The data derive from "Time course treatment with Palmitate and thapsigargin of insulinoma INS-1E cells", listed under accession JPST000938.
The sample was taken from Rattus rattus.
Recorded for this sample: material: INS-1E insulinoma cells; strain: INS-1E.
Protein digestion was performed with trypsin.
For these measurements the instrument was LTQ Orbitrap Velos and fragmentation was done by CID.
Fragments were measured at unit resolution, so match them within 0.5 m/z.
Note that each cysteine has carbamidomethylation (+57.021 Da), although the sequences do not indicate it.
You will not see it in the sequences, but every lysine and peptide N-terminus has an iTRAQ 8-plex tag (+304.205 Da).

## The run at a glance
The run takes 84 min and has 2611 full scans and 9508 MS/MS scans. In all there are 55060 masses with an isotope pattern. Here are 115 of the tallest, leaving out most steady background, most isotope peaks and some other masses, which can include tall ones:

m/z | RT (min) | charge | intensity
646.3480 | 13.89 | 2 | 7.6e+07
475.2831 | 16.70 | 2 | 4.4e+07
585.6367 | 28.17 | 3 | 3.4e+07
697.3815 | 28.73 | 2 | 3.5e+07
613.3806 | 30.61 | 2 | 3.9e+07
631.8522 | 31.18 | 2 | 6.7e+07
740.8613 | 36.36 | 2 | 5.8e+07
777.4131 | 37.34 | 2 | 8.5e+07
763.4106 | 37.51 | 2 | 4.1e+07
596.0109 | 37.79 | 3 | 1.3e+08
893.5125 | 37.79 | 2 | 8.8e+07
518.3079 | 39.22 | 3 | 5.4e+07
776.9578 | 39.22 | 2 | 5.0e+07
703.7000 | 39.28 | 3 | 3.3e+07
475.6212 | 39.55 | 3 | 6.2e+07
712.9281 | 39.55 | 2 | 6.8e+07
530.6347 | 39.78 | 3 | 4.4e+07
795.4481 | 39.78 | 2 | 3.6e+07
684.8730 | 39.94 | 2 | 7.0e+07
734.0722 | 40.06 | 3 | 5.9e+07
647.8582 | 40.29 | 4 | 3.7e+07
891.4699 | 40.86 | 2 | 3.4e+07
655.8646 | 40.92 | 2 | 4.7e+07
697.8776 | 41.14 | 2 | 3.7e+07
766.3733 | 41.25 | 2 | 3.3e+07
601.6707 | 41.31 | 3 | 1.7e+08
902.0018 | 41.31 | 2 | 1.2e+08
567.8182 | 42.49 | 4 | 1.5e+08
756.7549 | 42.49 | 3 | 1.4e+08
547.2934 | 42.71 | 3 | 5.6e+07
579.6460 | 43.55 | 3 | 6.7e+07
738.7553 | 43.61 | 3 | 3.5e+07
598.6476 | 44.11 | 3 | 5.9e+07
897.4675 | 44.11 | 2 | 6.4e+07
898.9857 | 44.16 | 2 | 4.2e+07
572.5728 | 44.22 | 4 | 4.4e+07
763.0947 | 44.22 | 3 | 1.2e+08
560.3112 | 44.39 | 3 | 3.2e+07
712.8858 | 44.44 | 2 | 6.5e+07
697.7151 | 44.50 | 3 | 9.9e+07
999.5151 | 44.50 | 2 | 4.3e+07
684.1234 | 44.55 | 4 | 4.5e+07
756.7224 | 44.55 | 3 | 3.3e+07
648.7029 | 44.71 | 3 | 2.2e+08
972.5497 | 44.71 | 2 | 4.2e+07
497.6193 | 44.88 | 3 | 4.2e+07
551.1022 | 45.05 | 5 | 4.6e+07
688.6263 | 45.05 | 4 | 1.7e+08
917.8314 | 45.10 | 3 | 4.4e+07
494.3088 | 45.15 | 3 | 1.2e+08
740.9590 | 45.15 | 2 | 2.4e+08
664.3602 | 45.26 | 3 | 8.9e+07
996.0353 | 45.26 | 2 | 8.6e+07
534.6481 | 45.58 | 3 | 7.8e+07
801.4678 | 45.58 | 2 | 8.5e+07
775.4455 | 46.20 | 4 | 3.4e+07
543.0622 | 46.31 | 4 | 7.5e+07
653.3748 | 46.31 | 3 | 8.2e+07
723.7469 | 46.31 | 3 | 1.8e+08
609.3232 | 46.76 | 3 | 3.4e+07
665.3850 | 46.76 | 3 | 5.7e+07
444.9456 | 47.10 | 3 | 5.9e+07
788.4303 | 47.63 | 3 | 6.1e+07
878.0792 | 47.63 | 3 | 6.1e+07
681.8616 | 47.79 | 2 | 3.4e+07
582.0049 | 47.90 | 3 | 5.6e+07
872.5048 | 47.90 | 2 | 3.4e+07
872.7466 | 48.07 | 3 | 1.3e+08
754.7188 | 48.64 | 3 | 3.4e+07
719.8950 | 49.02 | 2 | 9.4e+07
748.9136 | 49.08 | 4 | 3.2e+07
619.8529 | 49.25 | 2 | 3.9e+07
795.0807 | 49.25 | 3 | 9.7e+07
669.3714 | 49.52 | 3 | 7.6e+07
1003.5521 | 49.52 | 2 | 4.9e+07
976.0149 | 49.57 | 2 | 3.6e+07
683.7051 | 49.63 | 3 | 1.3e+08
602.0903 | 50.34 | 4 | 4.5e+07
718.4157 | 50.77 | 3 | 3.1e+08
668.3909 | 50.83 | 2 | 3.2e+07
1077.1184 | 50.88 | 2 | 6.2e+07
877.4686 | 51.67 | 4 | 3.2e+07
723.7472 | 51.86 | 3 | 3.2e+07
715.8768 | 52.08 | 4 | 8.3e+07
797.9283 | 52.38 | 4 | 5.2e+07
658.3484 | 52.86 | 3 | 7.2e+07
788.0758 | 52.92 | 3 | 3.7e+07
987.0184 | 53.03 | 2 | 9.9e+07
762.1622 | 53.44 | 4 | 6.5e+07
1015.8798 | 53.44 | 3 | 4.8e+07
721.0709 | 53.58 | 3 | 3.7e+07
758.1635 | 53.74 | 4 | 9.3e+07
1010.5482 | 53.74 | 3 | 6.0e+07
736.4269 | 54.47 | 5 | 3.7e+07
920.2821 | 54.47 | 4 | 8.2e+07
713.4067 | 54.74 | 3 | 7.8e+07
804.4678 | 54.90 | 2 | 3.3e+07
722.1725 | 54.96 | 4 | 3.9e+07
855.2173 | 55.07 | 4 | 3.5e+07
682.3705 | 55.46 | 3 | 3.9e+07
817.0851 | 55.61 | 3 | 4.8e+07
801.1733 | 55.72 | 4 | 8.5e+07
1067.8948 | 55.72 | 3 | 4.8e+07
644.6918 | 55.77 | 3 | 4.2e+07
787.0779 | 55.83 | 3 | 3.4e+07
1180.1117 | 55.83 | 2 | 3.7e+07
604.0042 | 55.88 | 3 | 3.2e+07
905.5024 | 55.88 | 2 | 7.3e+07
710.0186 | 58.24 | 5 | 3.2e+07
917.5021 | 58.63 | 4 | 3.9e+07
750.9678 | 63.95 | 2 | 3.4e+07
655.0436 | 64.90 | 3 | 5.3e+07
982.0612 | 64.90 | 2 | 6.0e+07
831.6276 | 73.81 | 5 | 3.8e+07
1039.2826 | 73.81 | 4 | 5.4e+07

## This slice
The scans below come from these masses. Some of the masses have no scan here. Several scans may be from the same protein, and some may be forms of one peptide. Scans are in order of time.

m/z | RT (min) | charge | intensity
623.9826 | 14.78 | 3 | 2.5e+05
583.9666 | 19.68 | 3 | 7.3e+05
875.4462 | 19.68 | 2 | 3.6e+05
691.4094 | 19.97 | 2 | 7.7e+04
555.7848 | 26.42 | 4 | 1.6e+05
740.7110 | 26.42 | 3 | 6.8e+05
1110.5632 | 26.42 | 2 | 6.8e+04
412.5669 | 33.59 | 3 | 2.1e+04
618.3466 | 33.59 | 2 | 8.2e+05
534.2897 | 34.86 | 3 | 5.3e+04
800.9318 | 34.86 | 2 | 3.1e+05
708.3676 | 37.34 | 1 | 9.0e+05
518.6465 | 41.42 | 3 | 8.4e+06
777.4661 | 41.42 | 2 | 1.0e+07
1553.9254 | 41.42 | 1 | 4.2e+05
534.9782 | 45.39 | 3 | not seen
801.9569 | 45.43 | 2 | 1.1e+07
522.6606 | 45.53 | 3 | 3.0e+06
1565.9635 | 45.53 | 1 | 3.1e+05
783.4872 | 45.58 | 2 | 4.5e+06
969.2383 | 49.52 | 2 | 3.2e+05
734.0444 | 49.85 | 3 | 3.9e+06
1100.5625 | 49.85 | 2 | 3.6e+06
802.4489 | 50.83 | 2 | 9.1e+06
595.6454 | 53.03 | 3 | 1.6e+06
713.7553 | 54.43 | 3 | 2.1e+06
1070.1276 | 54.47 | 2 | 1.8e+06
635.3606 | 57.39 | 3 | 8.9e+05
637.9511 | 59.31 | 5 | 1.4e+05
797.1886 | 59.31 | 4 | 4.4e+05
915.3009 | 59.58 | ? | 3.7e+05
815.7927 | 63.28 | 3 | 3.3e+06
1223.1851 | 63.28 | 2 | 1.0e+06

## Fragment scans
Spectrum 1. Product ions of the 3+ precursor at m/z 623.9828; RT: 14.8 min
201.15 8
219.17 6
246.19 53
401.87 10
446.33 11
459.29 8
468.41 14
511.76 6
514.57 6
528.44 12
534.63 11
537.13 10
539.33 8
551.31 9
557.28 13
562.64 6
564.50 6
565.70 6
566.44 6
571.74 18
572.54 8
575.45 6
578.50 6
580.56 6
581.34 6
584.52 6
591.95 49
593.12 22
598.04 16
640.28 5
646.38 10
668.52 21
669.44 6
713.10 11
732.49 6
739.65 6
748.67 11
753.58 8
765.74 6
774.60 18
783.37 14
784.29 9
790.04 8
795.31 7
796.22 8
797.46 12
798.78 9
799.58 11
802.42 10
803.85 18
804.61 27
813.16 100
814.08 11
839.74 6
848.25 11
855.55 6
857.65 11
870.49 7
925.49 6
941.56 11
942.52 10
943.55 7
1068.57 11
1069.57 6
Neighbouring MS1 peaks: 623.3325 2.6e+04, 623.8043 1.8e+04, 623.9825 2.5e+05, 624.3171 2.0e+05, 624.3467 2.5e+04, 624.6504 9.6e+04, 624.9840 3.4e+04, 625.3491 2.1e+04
Peak annotations: y2 246.19 | y7++ or y10+++ 401.87 | y4 446.33 | y8++ 459.29 | b1 or y12+++ 468.41 | y9-H2O++ 528.44 | b2 539.33 | y5-H2O 557.28 | y5 575.45 | y6 646.38 | b3 668.52 | b3 isotope 669.44 | b9++ 713.10 | b10++ 748.67 | b4 797.46 | y7 802.42 | b11++ 813.16 | b6 1068.57 | b6 isotope 1069.57
Best match: YAEERDRAEAEAR (0.99)

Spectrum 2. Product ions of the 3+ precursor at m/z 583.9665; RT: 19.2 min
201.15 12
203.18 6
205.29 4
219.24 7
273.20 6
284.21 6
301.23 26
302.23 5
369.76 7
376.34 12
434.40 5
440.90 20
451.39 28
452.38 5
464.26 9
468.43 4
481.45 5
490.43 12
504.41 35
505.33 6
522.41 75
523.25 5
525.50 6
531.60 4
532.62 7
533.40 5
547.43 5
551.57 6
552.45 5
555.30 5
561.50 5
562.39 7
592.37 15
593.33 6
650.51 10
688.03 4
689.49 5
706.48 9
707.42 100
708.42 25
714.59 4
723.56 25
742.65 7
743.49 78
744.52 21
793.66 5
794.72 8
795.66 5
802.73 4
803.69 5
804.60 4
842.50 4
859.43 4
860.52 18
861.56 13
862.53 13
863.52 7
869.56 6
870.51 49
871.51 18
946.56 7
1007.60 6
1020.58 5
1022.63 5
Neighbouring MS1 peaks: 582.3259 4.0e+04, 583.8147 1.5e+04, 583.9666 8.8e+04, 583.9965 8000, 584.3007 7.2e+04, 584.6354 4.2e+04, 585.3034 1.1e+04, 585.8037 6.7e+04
Peak annotations: b1 376.34 | y1-NH3 434.40 | y4++ 440.90 | y1 451.39 | y1 isotope 452.38 | b6++ 504.41 | y5++ 522.41 | y2-H2O 562.39 | b3 592.37 | b3 isotope 593.33 | b8++ 650.51 | y8++ 688.03 | b4 707.42 | b4 isotope 708.42 | y3 743.49 | y3 isotope 744.52 | b5 870.51 | b5 isotope 871.51 | b6 1007.60
Best match: ATDDYHYEK (0.99)

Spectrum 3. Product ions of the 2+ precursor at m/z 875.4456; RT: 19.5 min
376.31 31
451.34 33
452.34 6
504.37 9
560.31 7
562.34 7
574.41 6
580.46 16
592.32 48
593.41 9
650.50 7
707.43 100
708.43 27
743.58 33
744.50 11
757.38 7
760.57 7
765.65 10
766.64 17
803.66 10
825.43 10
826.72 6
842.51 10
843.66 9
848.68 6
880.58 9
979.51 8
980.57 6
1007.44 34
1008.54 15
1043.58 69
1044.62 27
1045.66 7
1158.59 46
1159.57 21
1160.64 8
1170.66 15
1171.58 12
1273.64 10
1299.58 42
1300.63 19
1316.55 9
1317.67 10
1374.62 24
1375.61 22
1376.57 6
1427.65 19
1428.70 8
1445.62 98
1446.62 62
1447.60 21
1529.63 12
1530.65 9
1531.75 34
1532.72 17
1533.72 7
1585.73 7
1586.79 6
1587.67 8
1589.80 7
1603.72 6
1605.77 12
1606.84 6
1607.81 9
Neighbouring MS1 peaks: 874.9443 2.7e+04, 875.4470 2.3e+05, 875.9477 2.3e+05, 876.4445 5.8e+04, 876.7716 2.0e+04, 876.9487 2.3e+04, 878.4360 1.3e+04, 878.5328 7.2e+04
Same neutral mass as scan 2, in a different charge state and at about the same time. The peaks in common include that scan's b1, b3, b4, b6, b6++, b8++, y1 and y3.
Peak annotations: b1 376.31 | y1 451.34 | y1 isotope 452.34 | b6++ 504.37 | y2-H2O 562.34 | b3-H2O 574.41 | y2 580.46 | b3 592.32 | b3 isotope 593.41 | b8++ 650.50 | b4 707.43 | b4 isotope 708.43 | y3 743.58 | y3 isotope 744.50 | y4 880.58 | a6 979.51 | b6 1007.44 | b6 isotope 1008.54 | y5 1043.58 | y5 isotope 1044.62 | y6 1158.59 | y6 isotope 1159.57 | b7 1170.66 | b7 isotope 1171.58 | y7 1273.64 | b8 1299.58 | b8 isotope 1300.63 | y8 1374.62 | y8 isotope 1375.61
Best match: ATDDYHYEK (0.99)

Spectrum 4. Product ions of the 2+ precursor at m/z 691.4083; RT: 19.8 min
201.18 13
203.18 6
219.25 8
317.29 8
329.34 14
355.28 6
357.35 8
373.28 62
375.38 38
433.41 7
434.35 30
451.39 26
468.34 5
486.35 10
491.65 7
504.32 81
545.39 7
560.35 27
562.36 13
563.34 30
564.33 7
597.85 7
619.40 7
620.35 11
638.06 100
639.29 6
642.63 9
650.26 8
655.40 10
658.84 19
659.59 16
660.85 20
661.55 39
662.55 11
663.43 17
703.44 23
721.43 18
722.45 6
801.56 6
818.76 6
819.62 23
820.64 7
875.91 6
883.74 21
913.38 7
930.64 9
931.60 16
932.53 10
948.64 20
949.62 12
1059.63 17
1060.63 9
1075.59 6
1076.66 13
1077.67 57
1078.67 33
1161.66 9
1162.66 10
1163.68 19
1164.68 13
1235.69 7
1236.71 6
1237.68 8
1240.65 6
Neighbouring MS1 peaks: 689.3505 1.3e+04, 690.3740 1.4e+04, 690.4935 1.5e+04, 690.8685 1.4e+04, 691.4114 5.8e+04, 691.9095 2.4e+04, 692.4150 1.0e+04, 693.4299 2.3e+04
Peak annotations: y1-H2O 433.41 | b1 434.35 | y1 451.39 | b2-H2O 545.39 | b2 563.34 | b3 620.35 | y3 661.55 | y3 isotope 662.55 | b4-H2O 703.44 | b4 721.43 | b4 isotope 722.45 | y5-H2O 801.56 | y5 819.62 | y5 isotope 820.64 | y6-H2O 930.64 | b6 931.60 | b6 isotope 932.53 | y6 948.64 | y6 isotope 949.62
Best match: EEGTPLK (0.99)

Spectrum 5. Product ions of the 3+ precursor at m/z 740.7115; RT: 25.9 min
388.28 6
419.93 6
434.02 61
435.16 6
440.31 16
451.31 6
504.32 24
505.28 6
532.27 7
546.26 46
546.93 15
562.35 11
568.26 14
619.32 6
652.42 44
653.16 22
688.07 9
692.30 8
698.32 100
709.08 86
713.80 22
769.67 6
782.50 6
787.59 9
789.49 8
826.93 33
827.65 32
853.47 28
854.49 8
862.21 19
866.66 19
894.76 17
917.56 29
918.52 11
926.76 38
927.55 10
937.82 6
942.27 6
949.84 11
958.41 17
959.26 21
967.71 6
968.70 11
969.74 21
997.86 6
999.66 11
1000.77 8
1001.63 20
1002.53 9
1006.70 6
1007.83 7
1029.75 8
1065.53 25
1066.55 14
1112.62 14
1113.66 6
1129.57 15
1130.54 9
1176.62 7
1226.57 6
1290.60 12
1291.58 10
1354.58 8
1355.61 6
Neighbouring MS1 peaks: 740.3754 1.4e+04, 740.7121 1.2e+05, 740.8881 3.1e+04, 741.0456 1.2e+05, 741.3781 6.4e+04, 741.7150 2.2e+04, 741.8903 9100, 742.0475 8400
Peak annotations: none made
Best match: unidentified

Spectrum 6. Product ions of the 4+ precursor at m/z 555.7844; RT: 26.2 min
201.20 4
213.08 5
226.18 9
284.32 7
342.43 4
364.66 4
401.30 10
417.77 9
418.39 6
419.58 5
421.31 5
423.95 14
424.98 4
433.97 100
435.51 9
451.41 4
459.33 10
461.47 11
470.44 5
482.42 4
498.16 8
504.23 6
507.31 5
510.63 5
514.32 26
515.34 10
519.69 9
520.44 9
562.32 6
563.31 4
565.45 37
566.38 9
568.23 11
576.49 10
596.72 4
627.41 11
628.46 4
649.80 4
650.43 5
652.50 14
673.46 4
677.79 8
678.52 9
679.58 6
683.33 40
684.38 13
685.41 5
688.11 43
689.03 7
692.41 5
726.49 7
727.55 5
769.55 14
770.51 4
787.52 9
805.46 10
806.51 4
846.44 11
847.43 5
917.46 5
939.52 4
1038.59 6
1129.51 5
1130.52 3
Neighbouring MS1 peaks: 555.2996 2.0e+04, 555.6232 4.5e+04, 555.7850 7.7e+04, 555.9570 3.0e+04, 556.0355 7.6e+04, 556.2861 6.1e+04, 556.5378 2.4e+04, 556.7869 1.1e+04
Peak annotations: y3 421.31 | y6++ 423.95 | b2++ 433.97 | y7++ 459.33 | b3++ 482.42 | y9++ 565.45 | y4 568.23 | b6++ 652.50 | y11++ 677.79 | y5 683.33 | y5 isotope 684.38 | b7++ 688.11 | b8++ 769.55 | y6 846.44 | y6 isotope 847.43 | y7 917.46 | y9 1129.51 | y9 isotope 1130.52
Best match: EKPQPDAYDM[Oxidation]M[Oxidation]VR (0.99)

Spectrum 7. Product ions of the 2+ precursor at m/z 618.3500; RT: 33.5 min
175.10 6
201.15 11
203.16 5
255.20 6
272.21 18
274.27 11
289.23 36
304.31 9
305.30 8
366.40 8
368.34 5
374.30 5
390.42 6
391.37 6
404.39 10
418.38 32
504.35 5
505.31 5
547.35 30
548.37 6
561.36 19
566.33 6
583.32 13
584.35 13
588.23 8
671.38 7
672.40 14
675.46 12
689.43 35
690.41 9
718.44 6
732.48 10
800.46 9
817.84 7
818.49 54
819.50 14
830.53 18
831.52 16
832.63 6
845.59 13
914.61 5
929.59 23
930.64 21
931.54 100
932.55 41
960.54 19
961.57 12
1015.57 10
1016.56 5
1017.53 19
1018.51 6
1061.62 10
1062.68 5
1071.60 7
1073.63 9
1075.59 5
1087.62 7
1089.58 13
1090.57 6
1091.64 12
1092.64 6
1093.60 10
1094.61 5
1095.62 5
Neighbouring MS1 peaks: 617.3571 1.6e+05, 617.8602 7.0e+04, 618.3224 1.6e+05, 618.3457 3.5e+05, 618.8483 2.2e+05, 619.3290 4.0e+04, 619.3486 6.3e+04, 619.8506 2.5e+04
Peak annotations: y1 175.10 | y5-H2O++ 272.21 | y2 304.31 | y3-NH3 374.30 | a1 390.42 | b1 418.38 | y4 504.35 | b2 547.35 | b2 isotope 548.37 | y5 561.36 | y6-H2O 671.38 | y6-NH3 672.40 | b3 675.46 | y6 689.43 | y6 isotope 690.41 | b4 732.48 | y7-H2O 800.46 | y7 818.49 | y7 isotope 819.50 | b5 845.59 | b6-H2O 914.61 | b7 1061.62 | b7 isotope 1062.68
Best match: LEQGLSER (0.99)

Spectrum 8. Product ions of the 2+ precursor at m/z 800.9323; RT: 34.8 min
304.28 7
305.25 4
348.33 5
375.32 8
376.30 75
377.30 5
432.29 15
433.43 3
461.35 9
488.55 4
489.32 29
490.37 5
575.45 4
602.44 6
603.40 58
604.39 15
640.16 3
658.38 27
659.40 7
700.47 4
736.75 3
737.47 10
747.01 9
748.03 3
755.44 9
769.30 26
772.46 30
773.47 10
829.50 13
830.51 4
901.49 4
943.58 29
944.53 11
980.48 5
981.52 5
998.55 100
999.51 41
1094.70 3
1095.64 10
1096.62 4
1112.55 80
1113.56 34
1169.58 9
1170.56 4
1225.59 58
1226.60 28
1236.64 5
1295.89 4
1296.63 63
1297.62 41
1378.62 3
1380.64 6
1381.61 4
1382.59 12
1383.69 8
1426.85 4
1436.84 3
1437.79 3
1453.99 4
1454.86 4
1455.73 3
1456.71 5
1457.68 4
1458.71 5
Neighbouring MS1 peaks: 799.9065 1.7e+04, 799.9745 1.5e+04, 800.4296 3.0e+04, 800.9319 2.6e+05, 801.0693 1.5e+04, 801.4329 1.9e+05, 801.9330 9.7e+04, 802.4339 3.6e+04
Peak annotations: a1 348.33 | b1 376.30 | b1 isotope 377.30 | y4 432.29 | y4 isotope 433.43 | a2 461.35 | b2 489.32 | b2 isotope 490.37 | a3 575.45 | b3 603.40 | b3 isotope 604.39 | y6 658.38 | y6 isotope 659.40 | b4 700.47 | y7-NH3 755.44 | y7 772.46 | y7 isotope 773.47 | b5 829.50 | b5 isotope 830.51 | y8 901.49 | b6 943.58 | b6 isotope 944.53 | y9-H2O 980.48 | y9 998.55 | y9 isotope 999.51 | y10 1112.55 | y10 isotope 1113.56 | b8 1169.58 | b8 isotope 1170.56 | y11 1225.59 | y11 isotope 1226.60 | b11 1426.85
Best match: AINPENPESVAR (0.99)

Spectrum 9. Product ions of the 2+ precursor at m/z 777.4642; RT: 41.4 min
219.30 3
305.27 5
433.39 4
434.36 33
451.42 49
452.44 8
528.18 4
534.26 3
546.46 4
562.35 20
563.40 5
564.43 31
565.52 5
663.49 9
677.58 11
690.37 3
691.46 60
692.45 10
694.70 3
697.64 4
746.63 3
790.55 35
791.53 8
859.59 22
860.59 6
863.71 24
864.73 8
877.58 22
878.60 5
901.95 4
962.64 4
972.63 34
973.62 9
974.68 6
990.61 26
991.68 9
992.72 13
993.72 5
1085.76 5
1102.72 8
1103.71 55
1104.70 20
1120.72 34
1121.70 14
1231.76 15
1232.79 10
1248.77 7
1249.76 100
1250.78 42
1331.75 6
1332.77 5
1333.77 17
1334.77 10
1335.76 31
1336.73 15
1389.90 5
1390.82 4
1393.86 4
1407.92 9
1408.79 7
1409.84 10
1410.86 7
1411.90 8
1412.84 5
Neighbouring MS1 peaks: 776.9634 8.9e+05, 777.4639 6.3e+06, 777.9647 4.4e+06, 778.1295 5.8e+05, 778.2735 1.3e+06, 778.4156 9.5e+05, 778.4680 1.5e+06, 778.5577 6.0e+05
Peak annotations: y1-H2O 433.39 | b1 434.36 | y1 451.42 | y1 isotope 452.44 | a2 534.26 | y2-H2O 546.46 | b2 562.35 | b2 isotope 563.40 | y2 564.43 | y2 isotope 565.52 | a3 663.49 | y3 677.58 | b3 691.46 | b3 isotope 692.45 | y4-H2O 746.63 | b4 790.55 | b4 isotope 791.53 | b5-H2O 859.59 | y5 863.71 | y5 isotope 864.73 | b5 877.58 | b5 isotope 878.60 | a6 962.64 | b6-H2O 972.63 | b6 990.61 | b6 isotope 991.68 | y6 992.72 | y6 isotope 993.72 | b7-H2O 1085.76 | y7-H2O 1102.72 | b7 1103.71 | b7 isotope 1104.70 | y7 1120.72 | y7 isotope 1121.70
Best match: EQEVSILK (0.90)

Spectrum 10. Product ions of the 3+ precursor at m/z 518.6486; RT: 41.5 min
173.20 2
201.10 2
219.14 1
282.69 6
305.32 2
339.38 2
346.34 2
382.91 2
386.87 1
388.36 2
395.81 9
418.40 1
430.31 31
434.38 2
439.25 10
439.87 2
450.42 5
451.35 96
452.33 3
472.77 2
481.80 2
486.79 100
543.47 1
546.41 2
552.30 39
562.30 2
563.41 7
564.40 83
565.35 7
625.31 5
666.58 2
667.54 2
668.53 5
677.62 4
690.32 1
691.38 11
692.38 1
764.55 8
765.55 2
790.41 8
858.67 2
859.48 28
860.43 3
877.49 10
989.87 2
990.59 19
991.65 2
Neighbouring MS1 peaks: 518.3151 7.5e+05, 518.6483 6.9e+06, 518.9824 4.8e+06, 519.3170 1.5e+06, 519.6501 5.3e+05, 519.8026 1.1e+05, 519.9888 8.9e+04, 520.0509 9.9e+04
The same neutral mass as scan 9, in a different charge state and at about the same time. The peaks in common include that scan's b2, b3, b4, b5, b6, y1, y2 and y3.
Peak annotations: y2++ 282.69 | y3++ 339.38 | b4++ 395.81 | b5-H2O++ 430.31 | b5++ 439.25 | y1 451.35 | y1 isotope 452.33 | b6-H2O++ 486.79 | b7++ 552.30 | b2 562.30 | y2 564.40 | y2 isotope 565.35 | y3 677.62 | b3 691.38 | b3 isotope 692.38 | y4 764.55 | y4 isotope 765.55 | b4 790.41 | b5-H2O 859.48 | b5 877.49 | b6 990.59 | b6 isotope 991.65
Best match: EQEVSILK (0.99)

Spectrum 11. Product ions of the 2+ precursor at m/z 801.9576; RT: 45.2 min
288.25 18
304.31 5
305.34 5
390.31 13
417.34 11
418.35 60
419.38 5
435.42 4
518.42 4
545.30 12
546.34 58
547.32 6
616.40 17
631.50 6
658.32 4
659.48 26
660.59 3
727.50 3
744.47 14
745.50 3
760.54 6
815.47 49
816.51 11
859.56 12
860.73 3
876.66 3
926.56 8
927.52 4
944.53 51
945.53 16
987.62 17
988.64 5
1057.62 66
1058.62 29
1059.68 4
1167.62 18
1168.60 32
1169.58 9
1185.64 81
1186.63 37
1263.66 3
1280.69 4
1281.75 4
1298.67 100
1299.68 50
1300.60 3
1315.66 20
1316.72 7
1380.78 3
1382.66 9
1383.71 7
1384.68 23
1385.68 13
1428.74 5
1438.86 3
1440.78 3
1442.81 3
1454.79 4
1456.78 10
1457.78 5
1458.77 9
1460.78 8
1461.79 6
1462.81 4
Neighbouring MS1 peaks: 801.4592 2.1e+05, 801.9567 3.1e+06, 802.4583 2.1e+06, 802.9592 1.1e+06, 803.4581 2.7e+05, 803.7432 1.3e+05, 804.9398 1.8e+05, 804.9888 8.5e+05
Peak annotations: y2 288.25 | a1 390.31 | y3 417.34 | b1 418.35 | b1 isotope 419.38 | a2 518.42 | y4 545.30 | b2 546.34 | b2 isotope 547.32 | y5 616.40 | a3 631.50 | b3 659.48 | b3 isotope 660.59 | y6-NH3 727.50 | y6 744.47 | y6 isotope 745.50 | a4 760.54 | y7 815.47 | y7 isotope 816.51 | b5 859.56 | b5 isotope 860.73 | y8-H2O 926.56 | y8 944.53 | y8 isotope 945.53 | b6 987.62 | b6 isotope 988.64 | y9 1057.62 | y10-H2O 1167.62 | y10-NH3 or b8-H2O 1168.60 | y10 1185.64 | b9 1315.66 | b9 isotope 1316.72 | b10 1428.74
Best match: LQLEAQAQELR (0.99)

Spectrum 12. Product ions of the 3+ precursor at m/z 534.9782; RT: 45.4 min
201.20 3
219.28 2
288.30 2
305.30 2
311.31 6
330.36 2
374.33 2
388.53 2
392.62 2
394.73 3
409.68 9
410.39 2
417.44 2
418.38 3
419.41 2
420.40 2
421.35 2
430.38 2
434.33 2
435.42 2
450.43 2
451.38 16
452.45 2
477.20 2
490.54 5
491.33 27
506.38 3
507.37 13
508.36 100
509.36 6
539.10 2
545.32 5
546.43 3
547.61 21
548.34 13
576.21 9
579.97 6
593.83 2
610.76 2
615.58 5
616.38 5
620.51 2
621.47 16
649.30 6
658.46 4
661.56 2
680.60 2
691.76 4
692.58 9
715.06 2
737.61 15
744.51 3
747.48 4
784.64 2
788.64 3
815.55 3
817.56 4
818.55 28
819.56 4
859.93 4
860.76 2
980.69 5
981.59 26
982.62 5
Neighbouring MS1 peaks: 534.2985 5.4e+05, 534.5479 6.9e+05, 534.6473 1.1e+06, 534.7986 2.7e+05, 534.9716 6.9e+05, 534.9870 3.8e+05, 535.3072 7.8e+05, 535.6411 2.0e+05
Same neutral mass as scan 11, in a different charge state and at about the same time. The peaks in common include scan 11's b1, y2, y3, y4, y5, y6 and y7.
Peak annotations: y2 288.30 | y3 417.44 | b1 418.38 | y4 545.32 | y5 616.38 | b9++ 658.46 | b10++ 715.06 | y6 744.51 | b4 788.64 | y7 815.55
Best match: LQLEAQAQELR (0.90); EIAEAYLGK selected as M+1 (0.05)
The evidence is split between these peptides.

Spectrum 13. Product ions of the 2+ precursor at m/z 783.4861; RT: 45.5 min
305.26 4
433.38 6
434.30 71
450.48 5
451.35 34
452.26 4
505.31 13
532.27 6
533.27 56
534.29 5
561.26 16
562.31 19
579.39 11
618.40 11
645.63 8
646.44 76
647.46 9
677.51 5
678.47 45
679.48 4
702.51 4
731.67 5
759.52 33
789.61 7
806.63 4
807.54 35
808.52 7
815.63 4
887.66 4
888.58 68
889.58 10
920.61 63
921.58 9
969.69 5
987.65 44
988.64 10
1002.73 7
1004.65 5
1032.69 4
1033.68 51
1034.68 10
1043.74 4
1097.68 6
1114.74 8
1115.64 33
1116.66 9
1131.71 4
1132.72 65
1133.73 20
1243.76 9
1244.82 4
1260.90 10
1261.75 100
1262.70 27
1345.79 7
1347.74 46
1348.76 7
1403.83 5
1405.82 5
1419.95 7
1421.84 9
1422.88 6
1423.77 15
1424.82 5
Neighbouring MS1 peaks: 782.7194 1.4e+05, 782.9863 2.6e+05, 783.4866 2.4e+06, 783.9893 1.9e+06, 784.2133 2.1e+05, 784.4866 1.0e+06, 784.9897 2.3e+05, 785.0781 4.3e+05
Peak annotations: y1-H2O 433.38 | b1 434.30 | y1 451.35 | y1 isotope 452.26 | a2 505.31 | b2 533.27 | b2 isotope 534.29 | y2-NH3 562.31 | y2 579.39 | a3 618.40 | b3 646.44 | b3 isotope 647.46 | y3 678.47 | y3 isotope 679.48 | b4 759.52 | y4-H2O 789.61 | y4 807.54 | y4 isotope 808.52 | b5 888.58 | b5 isotope 889.58 | y5 920.61 | y5 isotope 921.58 | b6-H2O 969.69 | b6 987.65 | b6 isotope 988.64 | y6 1033.68 | y6 isotope 1034.68 | b7-H2O 1097.68 | y7-H2O 1114.74 | b7 1115.64 | b7 isotope 1116.66 | y7 1132.72 | y7 isotope 1133.73
Best match: EVLLEVQK (0.99)

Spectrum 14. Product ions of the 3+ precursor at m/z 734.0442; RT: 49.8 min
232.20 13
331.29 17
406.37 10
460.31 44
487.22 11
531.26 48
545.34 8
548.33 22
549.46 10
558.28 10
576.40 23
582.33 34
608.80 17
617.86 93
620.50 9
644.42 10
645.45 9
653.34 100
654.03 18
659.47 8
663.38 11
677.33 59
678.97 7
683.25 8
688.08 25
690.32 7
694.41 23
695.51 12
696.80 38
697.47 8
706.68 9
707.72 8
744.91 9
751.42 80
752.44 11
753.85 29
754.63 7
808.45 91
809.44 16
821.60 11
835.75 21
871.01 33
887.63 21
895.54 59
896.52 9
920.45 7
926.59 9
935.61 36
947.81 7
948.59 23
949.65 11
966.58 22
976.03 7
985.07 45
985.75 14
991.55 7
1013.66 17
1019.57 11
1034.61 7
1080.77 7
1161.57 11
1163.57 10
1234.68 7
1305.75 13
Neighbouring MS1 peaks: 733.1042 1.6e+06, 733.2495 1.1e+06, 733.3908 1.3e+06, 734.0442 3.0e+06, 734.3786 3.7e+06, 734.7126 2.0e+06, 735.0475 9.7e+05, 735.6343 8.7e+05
Peak annotations: y2 232.20 | y3 331.29 | b1 406.37 | y4 460.31 | y5 531.26 | a3 548.33 | b3 576.40 | b8++ 582.33 | b9++ 617.86 | b10-H2O++ 644.42 | b10++ 653.34 | b4-H2O 659.47 | b4 or y6-NH3 677.33 | b11-H2O++ 688.08 | y6 694.41 | y6 isotope 695.51 | b11++ 696.80 | b13-H2O++ 744.91 | y7 751.42 | y7 isotope 752.44 | y8 808.45 | y8 isotope 809.44 | b14++ 835.75 | b15++ 871.01 | b6 887.63 | y9 895.54 | y9 isotope 896.52 | b16-H2O++ 926.59 | b16++ 935.61 | y10 966.58 | b17-H2O++ 976.03 | b17++ 985.07 | b18++ 1013.66 | y11-H2O 1019.57 | b7 1034.61 | b8 1163.57 | b9 1234.68 | b10 1305.75
Best match: TGLTPLM[Oxidation]EAASGGYAEVGR (0.99)

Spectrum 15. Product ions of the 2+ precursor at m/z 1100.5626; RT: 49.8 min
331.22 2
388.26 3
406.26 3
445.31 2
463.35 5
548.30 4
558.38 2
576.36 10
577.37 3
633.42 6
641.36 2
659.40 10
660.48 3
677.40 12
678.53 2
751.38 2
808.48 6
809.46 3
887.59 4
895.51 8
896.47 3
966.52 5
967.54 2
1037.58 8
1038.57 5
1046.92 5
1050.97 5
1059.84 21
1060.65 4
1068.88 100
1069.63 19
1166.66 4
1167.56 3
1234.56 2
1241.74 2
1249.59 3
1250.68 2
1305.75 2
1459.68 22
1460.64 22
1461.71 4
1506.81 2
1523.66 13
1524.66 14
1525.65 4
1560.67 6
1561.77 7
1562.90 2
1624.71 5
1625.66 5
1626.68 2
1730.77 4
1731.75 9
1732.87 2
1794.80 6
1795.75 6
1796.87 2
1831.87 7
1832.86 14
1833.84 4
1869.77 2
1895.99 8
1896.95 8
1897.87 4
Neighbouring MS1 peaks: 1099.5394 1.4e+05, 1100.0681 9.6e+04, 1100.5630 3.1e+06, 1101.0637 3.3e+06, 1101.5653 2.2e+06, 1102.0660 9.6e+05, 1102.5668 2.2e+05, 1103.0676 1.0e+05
The same neutral mass as scan 14, in a different charge state and at about the same time. Recurring here: scan 14's b6, b9, b10, y3, y7, y8, y9 and y10.
Peak annotations: y3 331.22 | b1 406.26 | b2-H2O 445.31 | b2 463.35 | a3 548.30 | b3-H2O 558.38 | b3 576.36 | b3 isotope 577.37 | b4-H2O 659.40 | b4-H2O isotope 660.48 | b4 677.40 | b4 isotope 678.53 | y7 751.38 | y8 808.48 | y8 isotope 809.46 | b6 887.59 | y9 895.51 | y9 isotope 896.47 | y10 966.52 | y10 isotope 967.54 | y11 1037.58 | y11 isotope 1038.57 | y12 1166.66 | y12 isotope 1167.56 | b9 1234.56 | b10 1305.75 | b13 1506.81 | y15 1523.66 | y15 isotope 1524.66 | y16 1624.71 | y16 isotope 1625.66 | y18 1794.80 | y18 isotope 1795.75 | b16 1869.77
Best match: TGLTPLM[Oxidation]EAASGGYAEVGR (0.99)

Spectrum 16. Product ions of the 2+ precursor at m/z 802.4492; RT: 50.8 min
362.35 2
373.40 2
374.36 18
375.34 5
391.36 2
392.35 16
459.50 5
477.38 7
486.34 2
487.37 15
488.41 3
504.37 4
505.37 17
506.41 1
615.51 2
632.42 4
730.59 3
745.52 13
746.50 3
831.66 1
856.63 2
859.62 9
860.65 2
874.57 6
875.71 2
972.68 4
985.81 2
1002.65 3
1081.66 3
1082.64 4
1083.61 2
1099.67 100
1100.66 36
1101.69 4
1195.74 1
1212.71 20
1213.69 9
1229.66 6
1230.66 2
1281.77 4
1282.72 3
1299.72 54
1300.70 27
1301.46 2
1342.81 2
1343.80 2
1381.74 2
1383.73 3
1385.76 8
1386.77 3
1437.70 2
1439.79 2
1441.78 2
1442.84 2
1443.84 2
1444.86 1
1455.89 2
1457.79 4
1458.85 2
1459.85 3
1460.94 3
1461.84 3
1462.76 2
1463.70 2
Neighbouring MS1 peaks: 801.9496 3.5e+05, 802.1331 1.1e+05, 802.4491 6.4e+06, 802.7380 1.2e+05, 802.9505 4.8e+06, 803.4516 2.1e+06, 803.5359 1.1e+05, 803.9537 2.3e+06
Peak annotations: y3 375.34 | b1 392.35 | a2 477.38 | y4-H2O 486.34 | b2-H2O or y4-NH3 487.37 | y4 504.37 | b2 505.37 | b2 isotope 506.41 | y5 632.42 | b4 730.59 | y6 745.52 | y6 isotope 746.50 | b5 859.62 | b5 isotope 860.65 | y7 874.57 | y7 isotope 875.71 | b6 972.68 | y8 1002.65 | y9-H2O 1081.66 | y9 1099.67 | y10 1212.71 | y10 isotope 1213.69 | b8 1229.66 | b8 isotope 1230.66 | b9 1342.81 | b9 isotope 1343.80
Best match: SLPQELQELSR (0.99)

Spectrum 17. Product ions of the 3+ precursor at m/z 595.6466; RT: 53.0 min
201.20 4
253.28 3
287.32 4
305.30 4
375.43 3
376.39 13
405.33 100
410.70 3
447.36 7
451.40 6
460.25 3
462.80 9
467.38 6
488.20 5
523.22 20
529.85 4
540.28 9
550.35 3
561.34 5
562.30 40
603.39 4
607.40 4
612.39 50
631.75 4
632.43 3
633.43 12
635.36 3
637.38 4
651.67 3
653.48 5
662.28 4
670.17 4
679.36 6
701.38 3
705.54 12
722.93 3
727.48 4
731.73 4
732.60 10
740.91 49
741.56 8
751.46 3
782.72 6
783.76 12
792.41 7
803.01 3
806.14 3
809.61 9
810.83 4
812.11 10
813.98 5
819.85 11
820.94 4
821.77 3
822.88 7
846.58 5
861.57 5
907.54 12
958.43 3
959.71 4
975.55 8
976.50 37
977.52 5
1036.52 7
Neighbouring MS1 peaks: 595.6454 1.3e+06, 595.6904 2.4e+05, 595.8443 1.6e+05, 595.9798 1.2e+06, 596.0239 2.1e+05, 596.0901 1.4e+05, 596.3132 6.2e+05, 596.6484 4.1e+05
Peak annotations: b1 376.39 | y5++ 405.33 | b2 447.36 | y6++ 462.80 | y3-NH3 523.22 | y3 540.28 | b3 562.30 | y9++ 612.39 | b4 633.43 | y11++ 705.54 | b10++ or b5 732.60 | b11++ 806.14 | y5 809.61 | b6 861.57 | y6-NH3 907.54 | b7 976.50 | b7 isotope 977.52
Best match: AADAVEDLRW[Dioxidation]FR (0.90)

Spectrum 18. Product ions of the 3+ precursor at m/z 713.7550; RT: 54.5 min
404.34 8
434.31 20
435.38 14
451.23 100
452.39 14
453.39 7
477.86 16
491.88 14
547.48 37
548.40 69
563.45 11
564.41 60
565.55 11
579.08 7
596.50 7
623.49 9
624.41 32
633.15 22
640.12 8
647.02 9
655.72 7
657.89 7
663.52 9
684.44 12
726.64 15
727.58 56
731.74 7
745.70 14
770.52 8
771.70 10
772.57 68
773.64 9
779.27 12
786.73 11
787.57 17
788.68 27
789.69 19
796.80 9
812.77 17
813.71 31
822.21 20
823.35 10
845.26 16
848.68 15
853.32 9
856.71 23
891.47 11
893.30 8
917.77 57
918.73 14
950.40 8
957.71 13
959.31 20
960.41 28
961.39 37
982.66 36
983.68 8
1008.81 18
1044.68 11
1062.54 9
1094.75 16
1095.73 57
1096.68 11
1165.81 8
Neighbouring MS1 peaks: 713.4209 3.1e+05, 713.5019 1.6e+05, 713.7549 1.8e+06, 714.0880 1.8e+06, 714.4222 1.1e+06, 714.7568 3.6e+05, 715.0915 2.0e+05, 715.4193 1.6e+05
Peak annotations: b1 434.31 | y1 451.23 | y1 isotope 452.39 | b6++ 491.88 | b2 547.48 | b7++ 548.40 | y2 564.41 | y2 isotope 565.55 | y9++ 684.44 | y3 727.58 | b4 772.57 | b4 isotope 773.64 | y4 856.71 | y5 957.71 | b6 982.66 | b6 isotope 983.68 | y6 1044.68 | b7 1095.73 | b7 isotope 1096.68 | b8-NH3 1165.81
Best match: ELPQPLLSTEYLK (0.99)

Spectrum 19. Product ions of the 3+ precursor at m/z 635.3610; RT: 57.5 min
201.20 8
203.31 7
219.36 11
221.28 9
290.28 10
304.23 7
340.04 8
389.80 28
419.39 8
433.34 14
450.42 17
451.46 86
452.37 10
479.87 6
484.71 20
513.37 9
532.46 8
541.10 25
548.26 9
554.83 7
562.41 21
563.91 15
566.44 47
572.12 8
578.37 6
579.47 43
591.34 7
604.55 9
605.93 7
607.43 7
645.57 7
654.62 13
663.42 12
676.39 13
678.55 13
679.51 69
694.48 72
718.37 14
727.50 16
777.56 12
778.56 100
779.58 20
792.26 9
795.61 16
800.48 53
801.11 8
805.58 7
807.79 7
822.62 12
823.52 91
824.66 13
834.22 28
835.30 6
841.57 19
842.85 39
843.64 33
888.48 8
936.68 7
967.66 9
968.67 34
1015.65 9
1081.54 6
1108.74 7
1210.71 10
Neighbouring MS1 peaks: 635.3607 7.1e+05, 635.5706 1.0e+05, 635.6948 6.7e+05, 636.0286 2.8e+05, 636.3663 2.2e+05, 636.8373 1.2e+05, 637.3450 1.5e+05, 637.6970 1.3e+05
Peak annotations: y2++ 290.28 | y1-H2O 433.34 | y1 451.46 | y1 isotope 452.37 | b6-H2O++ 532.46 | b2 562.41 | y2 579.47 | b7++ 605.93 | b8-H2O++ 654.62 | y3-H2O 676.39 | y3 694.48 | y4-H2O 805.58 | y4 823.52 | y4 isotope 824.66 | y5 936.68 | b5 968.67 | b7 1210.71
Best match: EQHRLLEDQK (0.65)

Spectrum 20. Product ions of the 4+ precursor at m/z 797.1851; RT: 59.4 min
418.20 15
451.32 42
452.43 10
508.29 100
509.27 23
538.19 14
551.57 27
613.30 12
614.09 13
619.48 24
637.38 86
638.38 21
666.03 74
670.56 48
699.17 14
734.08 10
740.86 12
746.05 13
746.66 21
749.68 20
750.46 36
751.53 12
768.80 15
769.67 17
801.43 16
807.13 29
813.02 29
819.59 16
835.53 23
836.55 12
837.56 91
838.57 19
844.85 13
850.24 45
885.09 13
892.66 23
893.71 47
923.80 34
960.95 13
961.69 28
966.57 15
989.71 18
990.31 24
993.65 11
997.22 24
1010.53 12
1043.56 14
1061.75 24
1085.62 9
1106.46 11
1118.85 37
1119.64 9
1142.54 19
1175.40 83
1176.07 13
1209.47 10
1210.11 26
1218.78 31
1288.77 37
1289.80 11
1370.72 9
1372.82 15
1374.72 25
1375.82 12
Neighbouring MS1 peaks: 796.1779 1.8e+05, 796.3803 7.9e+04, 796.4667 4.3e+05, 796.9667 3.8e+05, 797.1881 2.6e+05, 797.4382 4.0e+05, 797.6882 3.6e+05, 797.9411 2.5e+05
Peak annotations: b1 418.20 | y1 451.32 | y1 isotope 452.43 | y2 508.29 | y2 isotope 509.27 | b5++ 613.30 | y3 637.38 | y3 isotope 638.38 | b6++ or y9++ 670.56 | y4 750.46 | y4 isotope 751.53 | y5 837.56 | y5 isotope 838.57 | b9++ 850.24 | b11++ 997.22 | b12++ 1061.75 | b13++ 1118.85 | b14++ 1175.40 | b15++ 1218.78
Best match: IFKVENPFDFM[Oxidation]ENISLEGK (0.99)

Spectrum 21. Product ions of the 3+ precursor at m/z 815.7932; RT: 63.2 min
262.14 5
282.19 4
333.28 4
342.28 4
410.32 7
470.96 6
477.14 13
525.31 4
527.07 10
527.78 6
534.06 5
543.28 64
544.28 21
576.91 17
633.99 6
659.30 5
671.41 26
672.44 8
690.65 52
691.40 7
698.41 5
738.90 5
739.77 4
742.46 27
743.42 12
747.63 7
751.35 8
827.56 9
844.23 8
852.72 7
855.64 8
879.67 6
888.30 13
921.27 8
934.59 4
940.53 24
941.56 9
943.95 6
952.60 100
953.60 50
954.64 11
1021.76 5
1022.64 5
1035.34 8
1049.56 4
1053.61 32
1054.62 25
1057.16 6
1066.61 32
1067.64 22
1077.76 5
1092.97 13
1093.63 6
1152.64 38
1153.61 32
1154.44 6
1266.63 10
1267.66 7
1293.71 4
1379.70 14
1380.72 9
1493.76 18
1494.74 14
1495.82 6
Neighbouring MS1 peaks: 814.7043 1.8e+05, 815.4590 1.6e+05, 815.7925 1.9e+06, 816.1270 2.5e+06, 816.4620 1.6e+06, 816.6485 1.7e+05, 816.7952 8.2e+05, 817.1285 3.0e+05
Peak annotations: y2 262.14 | y3 333.28 | y9++ 477.14 | y10++ 534.06 | y5 543.28 | y5 isotope 544.28 | b7++ 576.91 | y6 671.41 | y6 isotope 672.44 | b9++ 690.65 | b3 698.41 | y7 742.46 | y7 isotope 743.42 | b10++ 747.63 | b4 827.56 | b12++ 852.72 | y8 855.64 | b13++ 888.30 | y9-H2O 934.59 | b5 940.53 | b5 isotope 941.56 | y9 952.60 | y9 isotope 953.60 | y10-NH3 1049.56 | b6 1053.61 | b6 isotope 1054.62 | b16++ 1057.16 | y10 1066.61 | y10 isotope 1067.64 | b17++ 1092.97 | b7 1152.64 | b7 isotope 1153.61 | b8 1266.63 | b8 isotope 1267.66 | y12 1293.71 | b9 1379.70 | b9 isotope 1380.72 | b10 1493.76 | b10 isotope 1494.74
Best match: TYEELLVNLNPIAQPLASR (0.99)

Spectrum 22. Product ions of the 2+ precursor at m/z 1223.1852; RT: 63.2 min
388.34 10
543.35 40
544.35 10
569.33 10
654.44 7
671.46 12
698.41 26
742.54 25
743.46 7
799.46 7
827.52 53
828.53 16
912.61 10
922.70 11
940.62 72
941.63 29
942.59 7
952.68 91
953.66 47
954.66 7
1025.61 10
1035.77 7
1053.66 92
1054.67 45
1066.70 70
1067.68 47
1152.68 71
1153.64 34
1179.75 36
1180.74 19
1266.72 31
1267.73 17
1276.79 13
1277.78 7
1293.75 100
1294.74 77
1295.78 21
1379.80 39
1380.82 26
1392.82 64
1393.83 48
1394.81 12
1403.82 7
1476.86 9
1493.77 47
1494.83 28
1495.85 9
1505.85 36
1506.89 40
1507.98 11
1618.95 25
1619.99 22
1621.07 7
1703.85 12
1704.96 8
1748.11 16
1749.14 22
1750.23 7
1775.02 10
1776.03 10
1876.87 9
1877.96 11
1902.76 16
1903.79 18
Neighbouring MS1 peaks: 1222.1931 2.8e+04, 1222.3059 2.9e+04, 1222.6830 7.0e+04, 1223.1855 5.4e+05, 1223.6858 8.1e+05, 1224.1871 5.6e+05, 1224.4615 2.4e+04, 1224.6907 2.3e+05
Same neutral mass as scan 21, at another charge and at about the same time. Shared peaks include scan 21's b9, b10, y5, y6, y7, y9, y10 and y12.
Peak annotations: y5 543.35 | y5 isotope 544.35 | b2 569.33 | y6-NH3 654.44 | y6 671.46 | b3 698.41 | y7 742.54 | y7 isotope 743.46 | a4 799.46 | b4 827.52 | b4 isotope 828.53 | a5 912.61 | b5 940.62 | b5 isotope 941.63 | y9 952.68 | y9 isotope 953.66 | a6 1025.61 | b6-H2O 1035.77 | b6 1053.66 | b6 isotope 1054.67 | y10 1066.70 | y10 isotope 1067.68 | b7 1152.68 | b7 isotope 1153.64 | y11 1179.75 | y11 isotope 1180.74 | b8 1266.72 | b8 isotope 1267.73 | y12-NH3 1276.79 | y12-NH3 isotope 1277.78 | y12 1293.75 | y12 isotope 1294.74 | b9 1379.80 | b9 isotope 1380.82 | y13 1392.82 | y13 isotope 1393.83 | b10-NH3 1476.86 | b10 1493.77 | b10 isotope 1494.83 | y14 1505.85 | y14 isotope 1506.89 | y15 1618.95 | y15 isotope 1619.99 | b12 1703.85 | b12 isotope 1704.96 | y16 1748.11 | y16 isotope 1749.14 | b13 1775.02 | b13 isotope 1776.03
Best match: TYEELLVNLNPIAQPLASR (0.99)

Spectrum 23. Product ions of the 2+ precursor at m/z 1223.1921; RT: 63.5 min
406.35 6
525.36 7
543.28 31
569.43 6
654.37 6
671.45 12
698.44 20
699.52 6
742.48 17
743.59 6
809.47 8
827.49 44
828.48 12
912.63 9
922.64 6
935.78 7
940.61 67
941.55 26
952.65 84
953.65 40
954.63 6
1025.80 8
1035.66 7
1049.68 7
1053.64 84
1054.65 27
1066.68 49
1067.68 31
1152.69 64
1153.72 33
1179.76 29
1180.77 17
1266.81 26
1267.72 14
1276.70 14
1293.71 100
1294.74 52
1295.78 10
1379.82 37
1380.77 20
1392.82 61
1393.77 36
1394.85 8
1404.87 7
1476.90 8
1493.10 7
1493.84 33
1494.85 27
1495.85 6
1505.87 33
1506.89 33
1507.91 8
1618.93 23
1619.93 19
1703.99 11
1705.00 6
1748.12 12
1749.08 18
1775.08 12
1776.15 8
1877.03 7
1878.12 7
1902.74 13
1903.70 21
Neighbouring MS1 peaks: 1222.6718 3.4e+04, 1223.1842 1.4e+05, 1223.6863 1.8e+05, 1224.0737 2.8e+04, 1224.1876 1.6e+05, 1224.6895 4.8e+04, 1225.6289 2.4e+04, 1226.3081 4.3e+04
The same neutral mass as scan 21, at another charge and at about the same time. Shared peaks include that scan's b9, b10, y5, y6, y7, y9, y10 and y12.
Peak annotations: b1 406.35 | y5-H2O 525.36 | y5 543.28 | b2 569.43 | y6-NH3 654.37 | y6 671.45 | b3 698.44 | b3 isotope 699.52 | y7 742.48 | y7 isotope 743.59 | b4-H2O 809.47 | b4 827.49 | b4 isotope 828.48 | a5 912.63 | b5-H2O 922.64 | b5 940.61 | b5 isotope 941.55 | y9 952.65 | y9 isotope 953.65 | b6-H2O 1035.66 | y10-NH3 1049.68 | b6 1053.64 | b6 isotope 1054.65 | y10 1066.68 | y10 isotope 1067.68 | b7 1152.69 | b7 isotope 1153.72 | y11 1179.76 | y11 isotope 1180.77 | b8 1266.81 | b8 isotope 1267.72 | y12-NH3 1276.70 | y12 1293.71 | y12 isotope 1294.74 | b9 1379.82 | b9 isotope 1380.77 | y13 1392.82 | y13 isotope 1393.77 | b10-NH3 1476.90 | b10 1493.84 | b10 isotope 1494.85 | y14 1505.87 | y14 isotope 1506.89 | y15 1618.93 | y15 isotope 1619.93 | b12 1703.99 | b12 isotope 1705.00 | y16 1748.12 | b13 1775.08 | b13 isotope 1776.15 | y17 1877.03 | y17 isotope 1878.12
Best match: TYEELLVNLNPIAQPLASR (0.90)

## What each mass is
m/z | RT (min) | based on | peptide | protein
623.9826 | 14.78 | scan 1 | YAEERDRAEAEAR | Myh9 (or a close relative)
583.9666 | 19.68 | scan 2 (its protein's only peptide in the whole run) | ATDDYHYEK | C3h9orf78 (rests on one peptide)
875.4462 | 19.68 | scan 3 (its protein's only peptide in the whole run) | ATDDYHYEK | C3h9orf78 (rests on one peptide)
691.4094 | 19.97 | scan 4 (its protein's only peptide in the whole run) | EEGTPLK | Phc2 (rests on one peptide)
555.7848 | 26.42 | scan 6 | EKPQPDAYDM[Oxidation]M[Oxidation]VR | Nop14
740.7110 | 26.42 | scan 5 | unknown | -
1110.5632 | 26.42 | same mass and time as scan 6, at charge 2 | EKPQPDAYDM[Oxidation]M[Oxidation]VR | Nop14
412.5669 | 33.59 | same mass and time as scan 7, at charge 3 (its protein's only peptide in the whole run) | LEQGLSER | Lrsam1 (rests on one peptide)
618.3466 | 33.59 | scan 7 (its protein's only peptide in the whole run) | LEQGLSER | Lrsam1 (rests on one peptide)
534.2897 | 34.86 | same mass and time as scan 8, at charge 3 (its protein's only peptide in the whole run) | AINPENPESVAR | N4bp2 (rests on one peptide)
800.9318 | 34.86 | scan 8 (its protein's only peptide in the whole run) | AINPENPESVAR | N4bp2 (rests on one peptide)
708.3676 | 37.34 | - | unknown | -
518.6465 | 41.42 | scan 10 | EQEVSILK | Myh9
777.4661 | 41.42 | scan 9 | EQEVSILK | Myh9
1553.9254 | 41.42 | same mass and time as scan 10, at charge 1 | EQEVSILK | Myh9
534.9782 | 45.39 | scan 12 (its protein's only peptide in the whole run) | LQLEAQAQELR | Mrps26 (rests on one peptide)
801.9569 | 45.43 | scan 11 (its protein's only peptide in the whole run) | LQLEAQAQELR | Mrps26 (rests on one peptide)
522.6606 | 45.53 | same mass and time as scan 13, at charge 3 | EVLLEVQK | Pacsin2
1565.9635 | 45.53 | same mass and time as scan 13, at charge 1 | EVLLEVQK | Pacsin2
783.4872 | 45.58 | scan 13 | EVLLEVQK | Pacsin2
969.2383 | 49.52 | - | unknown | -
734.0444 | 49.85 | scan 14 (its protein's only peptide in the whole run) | TGLTPLM[Oxidation]EAASGGYAEVGR | Ankhd1 (rests on one peptide)
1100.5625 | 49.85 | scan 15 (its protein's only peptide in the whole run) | TGLTPLM[Oxidation]EAASGGYAEVGR | Ankhd1 (rests on one peptide)
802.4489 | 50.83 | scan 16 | SLPQELQELSR | Nop14
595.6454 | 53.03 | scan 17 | AADAVEDLRW[Dioxidation]FR | Pacsin2
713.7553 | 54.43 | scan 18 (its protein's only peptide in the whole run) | ELPQPLLSTEYLK | Arhgap18 (rests on one peptide)
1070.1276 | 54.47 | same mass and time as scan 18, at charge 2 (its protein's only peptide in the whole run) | ELPQPLLSTEYLK | Arhgap18 (rests on one peptide)
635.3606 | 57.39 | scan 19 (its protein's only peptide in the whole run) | EQHRLLEDQK (uncertain) | Fam184b, if the peptide is right (rests on one peptide)
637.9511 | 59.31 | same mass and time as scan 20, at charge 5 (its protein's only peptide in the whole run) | IFKVENPFDFM[Oxidation]ENISLEGK | Rrm2 (rests on one peptide)
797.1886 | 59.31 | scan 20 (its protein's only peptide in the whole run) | IFKVENPFDFM[Oxidation]ENISLEGK | Rrm2 (rests on one peptide)
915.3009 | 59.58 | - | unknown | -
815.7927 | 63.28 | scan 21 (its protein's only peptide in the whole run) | TYEELLVNLNPIAQPLASR | Nhp2 (rests on one peptide)
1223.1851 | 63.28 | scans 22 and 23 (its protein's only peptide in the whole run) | TYEELLVNLNPIAQPLASR | Nhp2 (rests on one peptide)

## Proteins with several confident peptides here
- Scans 1, 9 and 10: 2 peptides of Myosin-9 (Myh9, Q62812, Rattus norvegicus). These scans cover residues 1166-1173 and 1461-1473 of its 1961 residues. 1 of the peptides could also come from a close relative.
- Scans 6 and 16: 2 peptides of Similar to 2610033H07Rik protein (Predicted), isoform CRA_b (Nop14, A6IK19, Rattus norvegicus). These scans cover residues 244-256 and 732-742 of its 862 residues.
- Scans 13 and 17: 2 peptides of Protein kinase C and casein kinase substrate in neurons 2 protein (Pacsin2, Q9QY17, Rattus norvegicus). These scans cover residues 246-253 and 276-287 of its 488 residues.